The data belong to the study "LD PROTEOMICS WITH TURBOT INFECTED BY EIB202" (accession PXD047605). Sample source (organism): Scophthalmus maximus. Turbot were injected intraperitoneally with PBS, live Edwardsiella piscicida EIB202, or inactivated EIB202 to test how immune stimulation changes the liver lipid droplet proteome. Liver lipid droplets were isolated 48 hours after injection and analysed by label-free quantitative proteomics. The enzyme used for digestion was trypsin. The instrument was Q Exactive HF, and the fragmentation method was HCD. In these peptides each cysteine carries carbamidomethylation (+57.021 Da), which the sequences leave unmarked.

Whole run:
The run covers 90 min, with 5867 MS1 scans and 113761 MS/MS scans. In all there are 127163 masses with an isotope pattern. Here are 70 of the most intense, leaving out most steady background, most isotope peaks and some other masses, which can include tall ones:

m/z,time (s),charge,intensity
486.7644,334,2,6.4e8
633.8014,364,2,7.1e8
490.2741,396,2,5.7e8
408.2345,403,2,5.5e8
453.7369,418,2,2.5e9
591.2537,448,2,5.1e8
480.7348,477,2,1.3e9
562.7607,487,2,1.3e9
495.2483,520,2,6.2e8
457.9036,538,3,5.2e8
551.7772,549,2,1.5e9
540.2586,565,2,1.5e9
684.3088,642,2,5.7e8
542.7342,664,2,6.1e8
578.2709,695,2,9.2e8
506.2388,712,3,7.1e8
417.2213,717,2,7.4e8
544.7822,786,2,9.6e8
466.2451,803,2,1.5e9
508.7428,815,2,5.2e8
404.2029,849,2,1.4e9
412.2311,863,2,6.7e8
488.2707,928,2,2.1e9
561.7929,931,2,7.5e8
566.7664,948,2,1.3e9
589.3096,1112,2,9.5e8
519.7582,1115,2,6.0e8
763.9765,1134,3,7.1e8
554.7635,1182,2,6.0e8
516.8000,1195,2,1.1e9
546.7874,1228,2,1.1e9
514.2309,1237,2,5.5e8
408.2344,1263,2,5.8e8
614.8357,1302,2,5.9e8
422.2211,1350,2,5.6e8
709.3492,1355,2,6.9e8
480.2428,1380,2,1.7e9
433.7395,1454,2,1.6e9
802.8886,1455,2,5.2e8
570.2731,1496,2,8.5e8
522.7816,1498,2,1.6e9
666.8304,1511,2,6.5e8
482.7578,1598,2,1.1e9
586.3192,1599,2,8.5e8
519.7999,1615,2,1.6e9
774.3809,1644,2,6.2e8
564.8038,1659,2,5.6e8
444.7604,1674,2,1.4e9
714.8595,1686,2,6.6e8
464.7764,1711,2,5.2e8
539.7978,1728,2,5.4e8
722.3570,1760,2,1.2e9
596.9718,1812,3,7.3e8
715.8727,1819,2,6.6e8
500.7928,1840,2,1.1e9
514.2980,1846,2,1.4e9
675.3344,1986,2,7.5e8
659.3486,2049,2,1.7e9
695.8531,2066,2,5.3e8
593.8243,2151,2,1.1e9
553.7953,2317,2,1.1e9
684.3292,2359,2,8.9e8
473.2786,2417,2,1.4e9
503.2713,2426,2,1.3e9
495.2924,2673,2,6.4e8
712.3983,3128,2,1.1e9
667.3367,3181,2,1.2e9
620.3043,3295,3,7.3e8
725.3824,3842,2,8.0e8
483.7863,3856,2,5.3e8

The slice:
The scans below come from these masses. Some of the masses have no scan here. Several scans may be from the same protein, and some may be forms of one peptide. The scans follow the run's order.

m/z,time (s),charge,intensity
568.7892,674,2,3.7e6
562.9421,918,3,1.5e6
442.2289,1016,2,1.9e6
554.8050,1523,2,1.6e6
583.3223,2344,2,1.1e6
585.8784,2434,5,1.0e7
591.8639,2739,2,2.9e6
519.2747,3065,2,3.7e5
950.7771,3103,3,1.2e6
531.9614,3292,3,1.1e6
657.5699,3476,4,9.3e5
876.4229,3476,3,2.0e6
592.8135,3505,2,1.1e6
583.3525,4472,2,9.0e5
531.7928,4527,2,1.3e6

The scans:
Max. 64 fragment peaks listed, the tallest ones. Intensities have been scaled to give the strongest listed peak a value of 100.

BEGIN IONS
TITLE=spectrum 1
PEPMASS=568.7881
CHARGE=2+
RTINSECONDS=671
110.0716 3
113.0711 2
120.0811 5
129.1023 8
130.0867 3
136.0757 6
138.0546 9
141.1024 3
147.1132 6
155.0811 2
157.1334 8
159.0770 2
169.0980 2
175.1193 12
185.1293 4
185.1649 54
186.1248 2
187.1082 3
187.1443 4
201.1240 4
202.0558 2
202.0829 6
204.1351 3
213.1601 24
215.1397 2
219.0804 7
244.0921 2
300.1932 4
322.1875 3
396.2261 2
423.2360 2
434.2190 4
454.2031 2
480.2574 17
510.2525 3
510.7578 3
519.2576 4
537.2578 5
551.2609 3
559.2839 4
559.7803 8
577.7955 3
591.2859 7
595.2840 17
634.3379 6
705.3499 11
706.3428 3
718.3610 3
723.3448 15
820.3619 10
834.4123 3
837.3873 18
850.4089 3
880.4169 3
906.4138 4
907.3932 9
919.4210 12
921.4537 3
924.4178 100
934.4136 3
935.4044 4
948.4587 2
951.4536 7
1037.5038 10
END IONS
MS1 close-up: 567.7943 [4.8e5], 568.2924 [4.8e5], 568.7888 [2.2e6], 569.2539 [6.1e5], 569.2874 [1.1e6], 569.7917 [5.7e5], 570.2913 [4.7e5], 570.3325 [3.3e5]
First choice: VLSNQDGTFR (prob. 99%)
Protein: SAC domain-containing protein (sacm1lb, A0A8D3B4R0)
Matched peaks: 120.08 = F immonium, 159.08 = internal GT, 175.12 = y1, 185.16 = a2, 201.12 = internal LS, 202.08 = internal SN, 213.16 = b2, 244.09 = internal QD, 300.19 = b3, 322.19 = y2, 396.23 = b4-H2O, 423.24 = y3, 454.20 = y8-NH3 2+, 480.26 = y4, 510.25 = y9-H2O 2+, 510.76 = y9-H2O 2+ iso1, 519.26 = y9 2+, 559.78 = parent-H2O 2+, 595.28 = y5, 723.34 = y6, 820.36 = y7-NH3, 837.39 = y7, 906.41 = y8-H2O, 907.39 = y8-NH3, 924.42 = y8, 1037.50 = y9

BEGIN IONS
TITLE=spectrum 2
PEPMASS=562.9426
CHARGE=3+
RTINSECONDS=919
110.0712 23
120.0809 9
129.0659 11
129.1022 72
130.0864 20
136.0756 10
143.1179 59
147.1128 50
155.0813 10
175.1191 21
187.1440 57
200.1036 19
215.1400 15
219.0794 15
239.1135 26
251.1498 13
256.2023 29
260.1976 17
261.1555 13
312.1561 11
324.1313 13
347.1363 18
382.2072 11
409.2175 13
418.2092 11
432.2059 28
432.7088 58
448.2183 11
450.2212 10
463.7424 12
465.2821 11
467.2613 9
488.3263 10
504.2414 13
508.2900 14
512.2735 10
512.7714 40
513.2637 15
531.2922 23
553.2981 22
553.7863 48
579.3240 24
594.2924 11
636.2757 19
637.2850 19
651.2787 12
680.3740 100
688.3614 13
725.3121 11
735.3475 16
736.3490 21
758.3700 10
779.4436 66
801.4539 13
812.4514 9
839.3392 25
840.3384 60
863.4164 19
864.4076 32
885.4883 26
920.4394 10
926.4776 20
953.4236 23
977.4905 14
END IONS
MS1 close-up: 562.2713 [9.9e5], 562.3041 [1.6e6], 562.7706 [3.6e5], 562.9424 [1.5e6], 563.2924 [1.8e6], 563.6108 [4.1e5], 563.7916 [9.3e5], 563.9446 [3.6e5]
First choice: TILHLTDNQM[+15.9949]QDNK (prob. 90%)
Protein: SAC domain-containing protein (sacm1lb, A0A8D3B4R0)
Matched peaks: 110.07 = H immonium, 129.10 = y1-H2O, 130.09 = y1-NH3, 147.11 = y1, 187.14 = a2, 215.14 = b2, 261.16 = y2, 465.28 = b4, 504.24 = y4, 651.28 = y5
Likely also present: GAAM[+15.9949]VTAVAYR, charge 2, m/z 563.29; its peaks: 129.07 = b2, 175.12 = y1, 200.10 = b3, 347.14 = b4, 409.22 = y3, 508.29 = y4, 579.32 = y5, 680.37 = y6, 779.44 = y7, 926.48 = y8

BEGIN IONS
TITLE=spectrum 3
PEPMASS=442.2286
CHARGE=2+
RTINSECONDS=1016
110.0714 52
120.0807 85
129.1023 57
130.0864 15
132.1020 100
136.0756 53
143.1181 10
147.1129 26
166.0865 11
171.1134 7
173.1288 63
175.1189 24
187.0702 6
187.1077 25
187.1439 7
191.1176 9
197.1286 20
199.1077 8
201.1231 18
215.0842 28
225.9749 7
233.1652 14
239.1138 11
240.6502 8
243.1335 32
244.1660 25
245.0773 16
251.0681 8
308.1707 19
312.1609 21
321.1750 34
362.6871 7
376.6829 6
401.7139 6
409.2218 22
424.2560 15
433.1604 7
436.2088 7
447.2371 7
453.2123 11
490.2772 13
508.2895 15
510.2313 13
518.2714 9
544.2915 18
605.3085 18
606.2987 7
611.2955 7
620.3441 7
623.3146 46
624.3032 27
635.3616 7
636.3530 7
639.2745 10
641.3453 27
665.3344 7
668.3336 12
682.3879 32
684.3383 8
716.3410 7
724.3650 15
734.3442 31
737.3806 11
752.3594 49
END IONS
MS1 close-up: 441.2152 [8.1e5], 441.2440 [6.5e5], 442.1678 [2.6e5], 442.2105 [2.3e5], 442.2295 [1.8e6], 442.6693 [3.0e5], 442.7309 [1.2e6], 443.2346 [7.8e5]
First choice: LGHTVDEL (prob. 85%)
Protein: Thioredoxin domain-containing protein 12 (TXNDC12, A0A2U9BIY5)
Matched peaks: 110.07 = H immonium, 132.10 = y1, 143.12 = a2, 171.11 = b2, 243.13 = y2-H2O, 308.17 = b3, 312.16 = b6 2+, 376.68 = b7 2+, 409.22 = b4, 453.21 = internal HTVD, 490.28 = b5-H2O, 508.29 = b5, 605.31 = b6-H2O, 623.31 = b6, 724.37 = a7, 734.34 = b7-H2O, 752.36 = b7

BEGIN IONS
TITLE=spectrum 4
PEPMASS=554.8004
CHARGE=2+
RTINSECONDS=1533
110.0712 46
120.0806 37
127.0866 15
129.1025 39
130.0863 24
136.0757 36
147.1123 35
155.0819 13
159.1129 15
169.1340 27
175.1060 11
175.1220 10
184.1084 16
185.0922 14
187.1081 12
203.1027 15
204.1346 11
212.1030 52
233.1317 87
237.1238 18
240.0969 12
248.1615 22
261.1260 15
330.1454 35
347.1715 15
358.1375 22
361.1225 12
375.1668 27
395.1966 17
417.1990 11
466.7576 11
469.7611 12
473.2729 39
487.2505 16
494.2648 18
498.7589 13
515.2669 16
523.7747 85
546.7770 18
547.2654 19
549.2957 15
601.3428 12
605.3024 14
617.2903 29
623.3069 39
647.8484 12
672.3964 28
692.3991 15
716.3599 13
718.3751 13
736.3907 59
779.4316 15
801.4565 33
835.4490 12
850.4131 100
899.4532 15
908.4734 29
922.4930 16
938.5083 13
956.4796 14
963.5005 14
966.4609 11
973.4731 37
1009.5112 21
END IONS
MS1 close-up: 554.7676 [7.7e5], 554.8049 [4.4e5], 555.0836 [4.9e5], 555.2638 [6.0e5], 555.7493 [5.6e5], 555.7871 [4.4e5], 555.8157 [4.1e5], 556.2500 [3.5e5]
First choice: VSTEMTLTVK (prob. 90%)
Protein: SAC domain-containing protein (sacm1lb, A0A8D3B4R0)
Matched peaks: 129.10 = y1-H2O, 130.09 = y1-NH3, 147.11 = y1, 159.11 = a2, 187.11 = b2, 417.20 = b4, 692.40 = y6, 922.49 = y8, 1009.51 = y9

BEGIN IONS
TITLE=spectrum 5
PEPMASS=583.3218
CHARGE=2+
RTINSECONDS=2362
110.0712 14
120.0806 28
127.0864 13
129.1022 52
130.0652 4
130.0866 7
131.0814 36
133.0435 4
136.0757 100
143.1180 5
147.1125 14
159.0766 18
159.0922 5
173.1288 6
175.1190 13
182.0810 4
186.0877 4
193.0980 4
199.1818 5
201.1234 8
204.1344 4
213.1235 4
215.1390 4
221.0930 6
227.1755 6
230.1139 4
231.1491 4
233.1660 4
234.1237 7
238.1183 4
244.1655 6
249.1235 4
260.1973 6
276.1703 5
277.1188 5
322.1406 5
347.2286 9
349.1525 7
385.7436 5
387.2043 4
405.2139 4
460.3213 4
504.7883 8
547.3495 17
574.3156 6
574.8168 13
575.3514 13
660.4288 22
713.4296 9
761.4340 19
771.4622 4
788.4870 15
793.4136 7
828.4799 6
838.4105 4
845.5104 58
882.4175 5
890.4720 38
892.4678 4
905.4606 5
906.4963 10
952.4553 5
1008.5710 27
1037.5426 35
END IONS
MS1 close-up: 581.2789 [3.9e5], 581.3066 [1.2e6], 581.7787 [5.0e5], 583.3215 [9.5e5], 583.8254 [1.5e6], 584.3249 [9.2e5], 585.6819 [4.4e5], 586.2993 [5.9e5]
First choice: KFEWSIISR (prob. 99%)
Protein: SAC domain-containing protein (sacm1lb, A0A8D3B4R0)
Matched peaks: 120.08 = F immonium, 159.09 = W immonium, 175.12 = y1, 276.17 = b2, 387.20 = b3-H2O, 405.21 = b3, 574.32 = parent-H2O 2+, 575.35 = y5, 761.43 = y6, 890.47 = y7, 1037.54 = y8

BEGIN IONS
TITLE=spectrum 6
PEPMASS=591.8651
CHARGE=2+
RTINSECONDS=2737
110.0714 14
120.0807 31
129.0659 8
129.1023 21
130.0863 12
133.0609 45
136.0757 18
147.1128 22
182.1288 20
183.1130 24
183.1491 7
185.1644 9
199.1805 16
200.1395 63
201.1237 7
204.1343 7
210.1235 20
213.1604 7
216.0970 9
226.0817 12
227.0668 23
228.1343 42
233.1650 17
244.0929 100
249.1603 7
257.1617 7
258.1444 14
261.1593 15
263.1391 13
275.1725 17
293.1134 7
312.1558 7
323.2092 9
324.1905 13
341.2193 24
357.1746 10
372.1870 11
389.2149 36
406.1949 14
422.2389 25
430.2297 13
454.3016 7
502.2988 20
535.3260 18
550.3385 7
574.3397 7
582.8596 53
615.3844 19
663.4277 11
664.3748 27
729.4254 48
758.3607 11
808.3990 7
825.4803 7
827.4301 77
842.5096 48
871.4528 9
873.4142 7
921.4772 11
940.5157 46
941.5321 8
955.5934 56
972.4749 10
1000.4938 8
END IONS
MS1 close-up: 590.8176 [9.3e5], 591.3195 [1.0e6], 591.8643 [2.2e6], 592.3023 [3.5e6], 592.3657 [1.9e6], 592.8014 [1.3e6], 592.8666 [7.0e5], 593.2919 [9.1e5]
First choice: QVILNLINQK (prob. 99%)
Protein: SAC domain-containing protein (sacm1lb, A0A8D3B4R0)
Matched peaks: 129.10 = y1-H2O, 130.09 = y1-NH3, 147.11 = y1, 185.16 = internal VI-CO, 200.14 = a2, 210.12 = b2-H2O, 213.16 = internal VI, 228.13 = b2, 257.16 = y2-H2O, 258.14 = y2-NH3, 275.17 = y2, 323.21 = b3-H2O, 324.19 = b3-NH3, 341.22 = b3, 372.19 = y3-NH3, 389.21 = y3, 454.30 = b4, 502.30 = y4, 550.34 = b5-H2O, 582.86 = parent-H2O 2+, 615.38 = y5, 729.43 = y6, 825.48 = y7-NH3, 842.51 = y7, 955.59 = y8

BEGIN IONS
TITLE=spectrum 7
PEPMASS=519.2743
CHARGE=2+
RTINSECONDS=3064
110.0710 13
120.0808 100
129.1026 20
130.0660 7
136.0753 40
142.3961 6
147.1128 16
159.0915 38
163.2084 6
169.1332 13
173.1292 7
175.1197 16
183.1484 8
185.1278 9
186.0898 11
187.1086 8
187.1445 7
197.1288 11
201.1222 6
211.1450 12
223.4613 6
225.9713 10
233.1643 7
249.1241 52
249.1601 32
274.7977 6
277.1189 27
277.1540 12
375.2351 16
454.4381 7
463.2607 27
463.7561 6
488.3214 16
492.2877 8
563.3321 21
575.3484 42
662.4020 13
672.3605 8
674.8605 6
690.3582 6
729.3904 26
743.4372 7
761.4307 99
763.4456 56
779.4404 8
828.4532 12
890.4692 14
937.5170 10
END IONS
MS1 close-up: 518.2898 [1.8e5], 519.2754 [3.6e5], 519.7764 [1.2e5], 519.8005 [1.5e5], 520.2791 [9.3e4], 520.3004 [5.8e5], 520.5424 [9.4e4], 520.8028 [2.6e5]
Against scan 5, this peptide measures about 128.10 Da lighter. Recurring here: that scan's y1, y5, y6 and y7. Moved by the same mass: that scan's b3 to 277.12 (b2 here).
First choice: FEWSIISR (prob. 95%)
Protein: SAC domain-containing protein (sacm1lb, A0A8D3B4R0)
Matched peaks: 120.08 = F immonium, 159.09 = W immonium, 173.13 = internal SI-CO, 175.12 = y1, 201.12 = internal SI, 249.12 = a2, 277.12 = b2, 375.24 = y3, 488.32 = y4, 575.35 = y5, 761.43 = y6, 890.47 = y7

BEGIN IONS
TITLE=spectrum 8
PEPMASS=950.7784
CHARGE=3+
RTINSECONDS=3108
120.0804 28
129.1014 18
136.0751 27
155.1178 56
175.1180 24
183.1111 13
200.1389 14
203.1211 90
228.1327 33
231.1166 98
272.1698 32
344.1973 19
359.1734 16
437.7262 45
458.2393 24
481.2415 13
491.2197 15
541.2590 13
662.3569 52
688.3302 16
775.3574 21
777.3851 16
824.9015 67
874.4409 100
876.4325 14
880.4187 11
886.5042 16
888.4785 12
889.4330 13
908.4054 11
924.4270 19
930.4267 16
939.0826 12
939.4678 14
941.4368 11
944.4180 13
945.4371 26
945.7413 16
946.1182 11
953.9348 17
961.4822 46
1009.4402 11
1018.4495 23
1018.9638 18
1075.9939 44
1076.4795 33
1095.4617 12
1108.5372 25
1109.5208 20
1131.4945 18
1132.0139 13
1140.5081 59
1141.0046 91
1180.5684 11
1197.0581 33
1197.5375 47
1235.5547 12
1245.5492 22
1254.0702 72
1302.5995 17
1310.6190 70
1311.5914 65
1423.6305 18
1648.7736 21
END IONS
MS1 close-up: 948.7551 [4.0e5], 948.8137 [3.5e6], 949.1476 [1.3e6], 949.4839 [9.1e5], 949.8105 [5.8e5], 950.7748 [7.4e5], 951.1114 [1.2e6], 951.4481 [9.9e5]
First choice: VMINLEDEEEPKDEAFSPDGGYIPR (prob. 99%)
Protein: Thioredoxin domain-containing protein 12 (TXNDC12, A0A2U9BIY5)
Matched peaks: 120.08 = F immonium, 136.08 = Y immonium, 175.12 = y1, 200.14 = internal IN-CO, 203.12 = a2, 228.13 = internal IN, 231.12 = b2, 272.17 = y2, 344.20 = b3, 359.17 = internal MIN, 437.73 = y8 2+, 458.24 = b4, 481.24 = y9 2+, 541.26 = internal PKDEA, 662.36 = y6, 688.33 = internal PKDEAF, 777.39 = y7, 824.90 = y15 2+, 874.44 = y8, 880.42 = y16-H2O 2+, 889.43 = y16 2+, 945.44 = b16 2+, 953.93 = y17 2+, 961.48 = y9, 1018.45 = y18 2+, 1075.99 = y19 2+, 1108.54 = y10, 1131.49 = y20-H2O 2+, 1140.51 = y20 2+, 1141.00 = y20 2+ iso1, 1197.06 = y21 2+, 1245.55 = y22-NH3 2+, 1254.07 = y22 2+, 1310.62 = y23 2+, 1423.63 = y13, 1648.77 = y15

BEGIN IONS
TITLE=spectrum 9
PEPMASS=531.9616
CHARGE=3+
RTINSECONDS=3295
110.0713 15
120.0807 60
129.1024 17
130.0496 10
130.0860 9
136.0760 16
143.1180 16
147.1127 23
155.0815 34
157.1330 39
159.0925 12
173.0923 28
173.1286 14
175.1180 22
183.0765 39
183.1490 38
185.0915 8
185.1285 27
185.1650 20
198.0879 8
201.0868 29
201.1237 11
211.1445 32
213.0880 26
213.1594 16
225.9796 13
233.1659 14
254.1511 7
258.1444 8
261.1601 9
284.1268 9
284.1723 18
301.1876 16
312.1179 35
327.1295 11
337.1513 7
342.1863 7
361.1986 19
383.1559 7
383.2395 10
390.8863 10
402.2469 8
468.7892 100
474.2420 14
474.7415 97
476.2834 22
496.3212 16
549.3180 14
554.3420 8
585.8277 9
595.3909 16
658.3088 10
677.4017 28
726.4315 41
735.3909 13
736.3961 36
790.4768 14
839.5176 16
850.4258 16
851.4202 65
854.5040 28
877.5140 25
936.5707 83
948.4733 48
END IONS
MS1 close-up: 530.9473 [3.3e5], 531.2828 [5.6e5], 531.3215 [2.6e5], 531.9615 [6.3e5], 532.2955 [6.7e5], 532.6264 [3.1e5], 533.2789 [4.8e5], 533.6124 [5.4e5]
First choice: EAEASGLPLMVIVHK (prob. 99%)
Protein: Thioredoxin domain-containing protein 12 (TXNDC12, A0A2U9BIY5)
Matched peaks: 110.07 = H immonium, 129.10 = y1-H2O, 130.09 = y1-NH3, 147.11 = y1, 173.09 = a2, 183.08 = b2-H2O, 201.09 = b2, 258.14 = internal SGL, 284.17 = y2, 312.12 = b3-H2O, 342.19 = internal PLM, 383.16 = b4-H2O, 383.24 = y3, 468.79 = y8 2+, 496.32 = y4, 595.39 = y5, 658.31 = b7, 726.43 = y6, 839.52 = y7, 850.43 = b9-H2O, 936.57 = y8

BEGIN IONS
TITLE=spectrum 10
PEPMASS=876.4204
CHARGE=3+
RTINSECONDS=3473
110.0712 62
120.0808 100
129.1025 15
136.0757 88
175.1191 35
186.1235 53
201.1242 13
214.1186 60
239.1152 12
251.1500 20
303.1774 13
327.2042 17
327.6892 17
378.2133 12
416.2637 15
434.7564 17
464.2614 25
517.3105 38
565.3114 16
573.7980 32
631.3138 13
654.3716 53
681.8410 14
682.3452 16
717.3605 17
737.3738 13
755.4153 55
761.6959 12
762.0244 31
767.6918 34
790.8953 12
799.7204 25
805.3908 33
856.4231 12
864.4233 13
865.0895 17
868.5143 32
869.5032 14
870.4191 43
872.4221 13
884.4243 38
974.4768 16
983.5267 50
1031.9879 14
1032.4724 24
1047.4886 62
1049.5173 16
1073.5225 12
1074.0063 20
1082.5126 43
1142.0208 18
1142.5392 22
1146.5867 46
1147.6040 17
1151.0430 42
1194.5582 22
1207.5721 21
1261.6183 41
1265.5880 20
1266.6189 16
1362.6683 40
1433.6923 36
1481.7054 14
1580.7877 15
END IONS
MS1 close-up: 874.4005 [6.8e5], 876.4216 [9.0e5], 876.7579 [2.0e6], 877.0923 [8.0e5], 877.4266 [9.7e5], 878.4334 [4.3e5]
First choice: NVLHTDGFYFATDYDLTHTLQR (prob. 99%)
Protein: SAC domain-containing protein (sacm1lb, A0A8D3B4R0)
Matched peaks: 110.07 = H immonium, 120.08 = F immonium, 136.08 = Y immonium, 175.12 = y1, 186.12 = a2, 214.12 = b2, 239.12 = internal HT, 251.15 = internal LH, 303.18 = y2, 327.20 = b3, 327.69 = y5 2+, 378.21 = y6 2+, 416.26 = y3, 434.76 = y7 2+, 464.26 = b4, 517.31 = y4, 565.31 = b5, 573.80 = y9 2+, 631.31 = y10 2+, 654.37 = y5, 681.84 = y11 2+, 682.35 = y11 2+ iso1, 717.36 = y12 2+, 755.42 = y6, 767.69 = y19 3+, 790.90 = y13 2+, 805.39 = y20 3+, 868.51 = y7, 870.42 = parent-H2O 3+, 872.42 = y14 2+, 884.42 = b8, 974.48 = y16 2+, 983.53 = y8, 1031.99 = y17 2+, 1047.49 = b9, 1074.01 = y18-NH3 2+, 1082.51 = y18 2+, 1142.02 = y19-H2O 2+, 1142.54 = y19-NH3 2+, 1146.59 = y9, 1151.04 = y19 2+, 1194.56 = b10, 1207.57 = y20 2+, 1261.62 = y10, 1265.59 = b11, 1362.67 = y11, 1433.69 = y12, 1580.79 = y13

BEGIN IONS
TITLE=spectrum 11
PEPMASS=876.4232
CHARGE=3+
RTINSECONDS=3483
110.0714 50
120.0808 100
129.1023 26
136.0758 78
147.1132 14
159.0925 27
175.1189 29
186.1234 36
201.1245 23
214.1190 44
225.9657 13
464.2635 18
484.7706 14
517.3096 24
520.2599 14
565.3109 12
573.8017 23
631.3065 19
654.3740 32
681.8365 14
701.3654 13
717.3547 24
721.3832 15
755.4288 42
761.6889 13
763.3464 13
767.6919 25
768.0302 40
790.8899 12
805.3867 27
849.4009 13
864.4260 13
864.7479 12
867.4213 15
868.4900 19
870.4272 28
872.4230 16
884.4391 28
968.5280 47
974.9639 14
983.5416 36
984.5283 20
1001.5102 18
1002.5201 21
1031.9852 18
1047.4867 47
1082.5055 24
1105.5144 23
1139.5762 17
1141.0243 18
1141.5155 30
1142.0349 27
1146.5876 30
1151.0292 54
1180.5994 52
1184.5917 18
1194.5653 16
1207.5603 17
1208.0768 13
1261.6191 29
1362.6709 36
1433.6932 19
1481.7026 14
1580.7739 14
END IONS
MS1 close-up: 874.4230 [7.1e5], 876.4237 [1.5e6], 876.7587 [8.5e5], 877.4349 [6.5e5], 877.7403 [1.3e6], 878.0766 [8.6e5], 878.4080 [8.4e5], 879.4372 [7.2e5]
Same precursor as scan 10 and at about the same time. The peaks in common include that scan's y13 2+, y14 2+, y17 2+, y18 2+, y19 2+, y19 3+, y20 2+ and y20 3+.
First choice: NVLHTDGFYFATDYDLTHTLQR (prob. 99%)
Protein: SAC domain-containing protein (sacm1lb, A0A8D3B4R0)
Matched peaks: 110.07 = H immonium, 120.08 = F immonium, 136.08 = Y immonium, 175.12 = y1, 186.12 = a2, 214.12 = b2, 464.26 = b4, 517.31 = y4, 565.31 = b5, 573.80 = y9 2+, 631.31 = y10 2+, 654.37 = y5, 681.84 = y11 2+, 717.35 = y12 2+, 755.43 = y6, 767.69 = y19 3+, 768.03 = y19 3+ iso1, 790.89 = y13 2+, 805.39 = y20 3+, 868.49 = y7, 870.43 = parent-H2O 3+, 872.42 = y14 2+, 884.44 = b8, 983.54 = y8, 1031.99 = y17 2+, 1047.49 = b9, 1082.51 = y18 2+, 1142.03 = y19-H2O 2+, 1146.59 = y9, 1151.03 = y19 2+, 1194.57 = b10, 1207.56 = y20 2+, 1261.62 = y10, 1362.67 = y11, 1433.69 = y12, 1580.77 = y13

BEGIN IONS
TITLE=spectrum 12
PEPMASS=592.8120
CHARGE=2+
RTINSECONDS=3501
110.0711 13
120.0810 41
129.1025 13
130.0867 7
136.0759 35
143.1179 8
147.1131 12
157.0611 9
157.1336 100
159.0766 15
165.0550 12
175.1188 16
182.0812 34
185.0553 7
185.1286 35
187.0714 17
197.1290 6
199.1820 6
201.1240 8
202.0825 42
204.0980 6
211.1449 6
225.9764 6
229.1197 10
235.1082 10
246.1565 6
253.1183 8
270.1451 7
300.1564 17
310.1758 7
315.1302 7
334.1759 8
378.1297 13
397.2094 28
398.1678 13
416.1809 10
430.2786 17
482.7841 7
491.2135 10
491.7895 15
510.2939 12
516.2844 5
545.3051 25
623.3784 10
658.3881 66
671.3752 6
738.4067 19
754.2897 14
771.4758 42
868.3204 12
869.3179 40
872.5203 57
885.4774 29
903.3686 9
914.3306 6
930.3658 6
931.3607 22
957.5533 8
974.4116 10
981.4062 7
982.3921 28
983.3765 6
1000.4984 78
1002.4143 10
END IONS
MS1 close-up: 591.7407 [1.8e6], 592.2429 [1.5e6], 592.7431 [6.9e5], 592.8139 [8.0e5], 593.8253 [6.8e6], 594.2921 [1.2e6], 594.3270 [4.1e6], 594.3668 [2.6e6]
First choice: ALDFDIISYK (prob. 99%)
Protein: SAC domain-containing protein (sacm1lb, A0A8D3B4R0)
Matched peaks: 120.08 = F immonium, 129.10 = y1-H2O, 130.09 = y1-NH3, 136.08 = Y immonium, 147.11 = y1, 157.13 = a2, 185.13 = b2, 300.16 = b3, 310.18 = y2, 378.13 = internal DFD, 397.21 = y3, 491.21 = internal LDFD, 510.29 = y4, 623.38 = y5, 738.41 = y6, 885.48 = y7, 1000.50 = y8

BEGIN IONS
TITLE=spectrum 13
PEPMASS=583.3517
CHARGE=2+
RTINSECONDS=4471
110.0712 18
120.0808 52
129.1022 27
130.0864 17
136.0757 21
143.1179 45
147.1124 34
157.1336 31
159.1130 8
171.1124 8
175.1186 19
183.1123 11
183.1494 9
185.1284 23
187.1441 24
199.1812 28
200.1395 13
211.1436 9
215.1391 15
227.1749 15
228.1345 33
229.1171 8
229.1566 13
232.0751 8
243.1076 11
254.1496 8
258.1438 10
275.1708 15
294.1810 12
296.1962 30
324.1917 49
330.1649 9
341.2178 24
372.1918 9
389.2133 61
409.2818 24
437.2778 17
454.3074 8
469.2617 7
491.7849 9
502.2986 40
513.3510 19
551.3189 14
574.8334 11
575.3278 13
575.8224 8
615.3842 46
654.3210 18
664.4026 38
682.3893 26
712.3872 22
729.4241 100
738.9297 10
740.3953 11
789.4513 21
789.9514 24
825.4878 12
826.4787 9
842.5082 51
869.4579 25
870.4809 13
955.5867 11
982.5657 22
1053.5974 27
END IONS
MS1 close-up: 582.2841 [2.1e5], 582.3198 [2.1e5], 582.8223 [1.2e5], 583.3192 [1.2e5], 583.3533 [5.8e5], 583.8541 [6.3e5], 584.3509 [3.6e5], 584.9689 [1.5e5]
Compared with scan 6, this peptide measures about 17.03 Da lighter. The peaks in common include that scan's y1, y2, y3, y4, y5, y6, y7 and y8. Moved by the same mass: scan 6's b3 to 324.19, b4 to 437.28.
First choice: [-17.0265]-QVILNLINQK (prob. 99%)
Protein: SAC domain-containing protein (sacm1lb, A0A8D3B4R0)
Matched peaks: 129.10 = y1-H2O, 130.09 = y1-NH3, 147.11 = y1, 183.11 = a2, 199.18 = internal IL-CO, 200.14 = internal LN-CO, 227.17 = internal IL, 228.13 = internal LN, 243.11 = internal NQ, 258.14 = y2-NH3, 275.17 = y2, 296.20 = a3, 324.19 = b3, 341.22 = internal ILN, 372.19 = y3-NH3, 389.21 = y3, 409.28 = a4, 437.28 = b4, 502.30 = y4, 551.32 = b5, 574.83 = parent-NH3 2+, 615.38 = y5, 664.40 = b6, 729.42 = y6, 825.49 = y7-NH3, 842.51 = y7, 955.59 = y8

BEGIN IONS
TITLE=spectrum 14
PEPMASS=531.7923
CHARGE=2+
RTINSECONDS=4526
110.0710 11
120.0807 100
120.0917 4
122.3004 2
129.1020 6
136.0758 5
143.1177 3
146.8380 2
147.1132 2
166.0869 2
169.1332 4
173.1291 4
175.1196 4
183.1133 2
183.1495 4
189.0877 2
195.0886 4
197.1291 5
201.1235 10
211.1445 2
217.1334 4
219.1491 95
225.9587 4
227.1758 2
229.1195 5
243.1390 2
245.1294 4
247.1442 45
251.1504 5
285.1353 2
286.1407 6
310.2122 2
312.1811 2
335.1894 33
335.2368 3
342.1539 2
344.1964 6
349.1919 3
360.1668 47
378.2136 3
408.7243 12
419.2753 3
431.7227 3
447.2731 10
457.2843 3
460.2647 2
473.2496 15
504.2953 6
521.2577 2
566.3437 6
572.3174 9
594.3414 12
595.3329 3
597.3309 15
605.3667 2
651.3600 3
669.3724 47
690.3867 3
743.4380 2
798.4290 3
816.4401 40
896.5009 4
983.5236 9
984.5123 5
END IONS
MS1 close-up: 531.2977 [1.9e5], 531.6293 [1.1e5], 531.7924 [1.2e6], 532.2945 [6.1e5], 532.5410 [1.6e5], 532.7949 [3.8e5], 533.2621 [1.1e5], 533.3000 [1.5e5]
First choice: FVFPVIHGF (prob. 99%)
Protein: SAC domain-containing protein (sacm1lb, A0A8D3B4R0)
Matched peaks: 110.07 = H immonium, 120.08 = F immonium, 166.09 = y1, 169.13 = internal PV-CO, 195.09 = internal HG, 197.13 = internal PV, 217.13 = internal FP-CO, 219.15 = a2, 245.13 = internal FP, 247.14 = b2, 251.15 = internal IH, 310.21 = internal PVI, 335.19 = y6 2+, 342.15 = y3-H2O, 344.20 = internal VFP, 360.17 = y3, 408.72 = y7 2+, 447.27 = internal PVIH, 457.28 = internal FPVI, 473.25 = y4, 504.30 = internal PVIHG, 572.32 = y5, 669.37 = y6, 816.44 = y7

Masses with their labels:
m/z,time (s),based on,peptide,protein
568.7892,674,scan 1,VLSNQDGTFR,sacm1lb
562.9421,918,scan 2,TILHLTDNQM[+15.9949]QDNK,sacm1lb
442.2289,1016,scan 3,LGHTVDEL,TXNDC12
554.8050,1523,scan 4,VSTEMTLTVK,sacm1lb
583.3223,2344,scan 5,KFEWSIISR,sacm1lb
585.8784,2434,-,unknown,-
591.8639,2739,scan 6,QVILNLINQK,sacm1lb
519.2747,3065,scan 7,FEWSIISR,sacm1lb
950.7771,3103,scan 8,VMINLEDEEEPKDEAFSPDGGYIPR,TXNDC12
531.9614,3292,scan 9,EAEASGLPLMVIVHK,TXNDC12
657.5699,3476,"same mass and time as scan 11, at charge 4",NVLHTDGFYFATDYDLTHTLQR,sacm1lb
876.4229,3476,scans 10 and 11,NVLHTDGFYFATDYDLTHTLQR,sacm1lb
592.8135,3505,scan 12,ALDFDIISYK,sacm1lb
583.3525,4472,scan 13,[-17.0265]-QVILNLINQK,sacm1lb
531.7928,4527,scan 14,FVFPVIHGF,sacm1lb

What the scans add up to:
- Scans 1, 2, 4, 5, 6, 7, 10, 11, 12, 13 and 14: 9 peptides of SAC domain-containing protein (sacm1lb, A0A8D3B4R0). These scans cover residues 44-53, 100-109, 111-124, 132-153, 193-201, 213-221, 310-319 and 385-394 of its 595 residues.
- Scans 3, 8 and 9: 3 peptides of Thioredoxin domain-containing protein 12 (TXNDC12, A0A2U9BIY5). These scans cover residues 50-64, 91-115 and 166-173 of its 173 residues.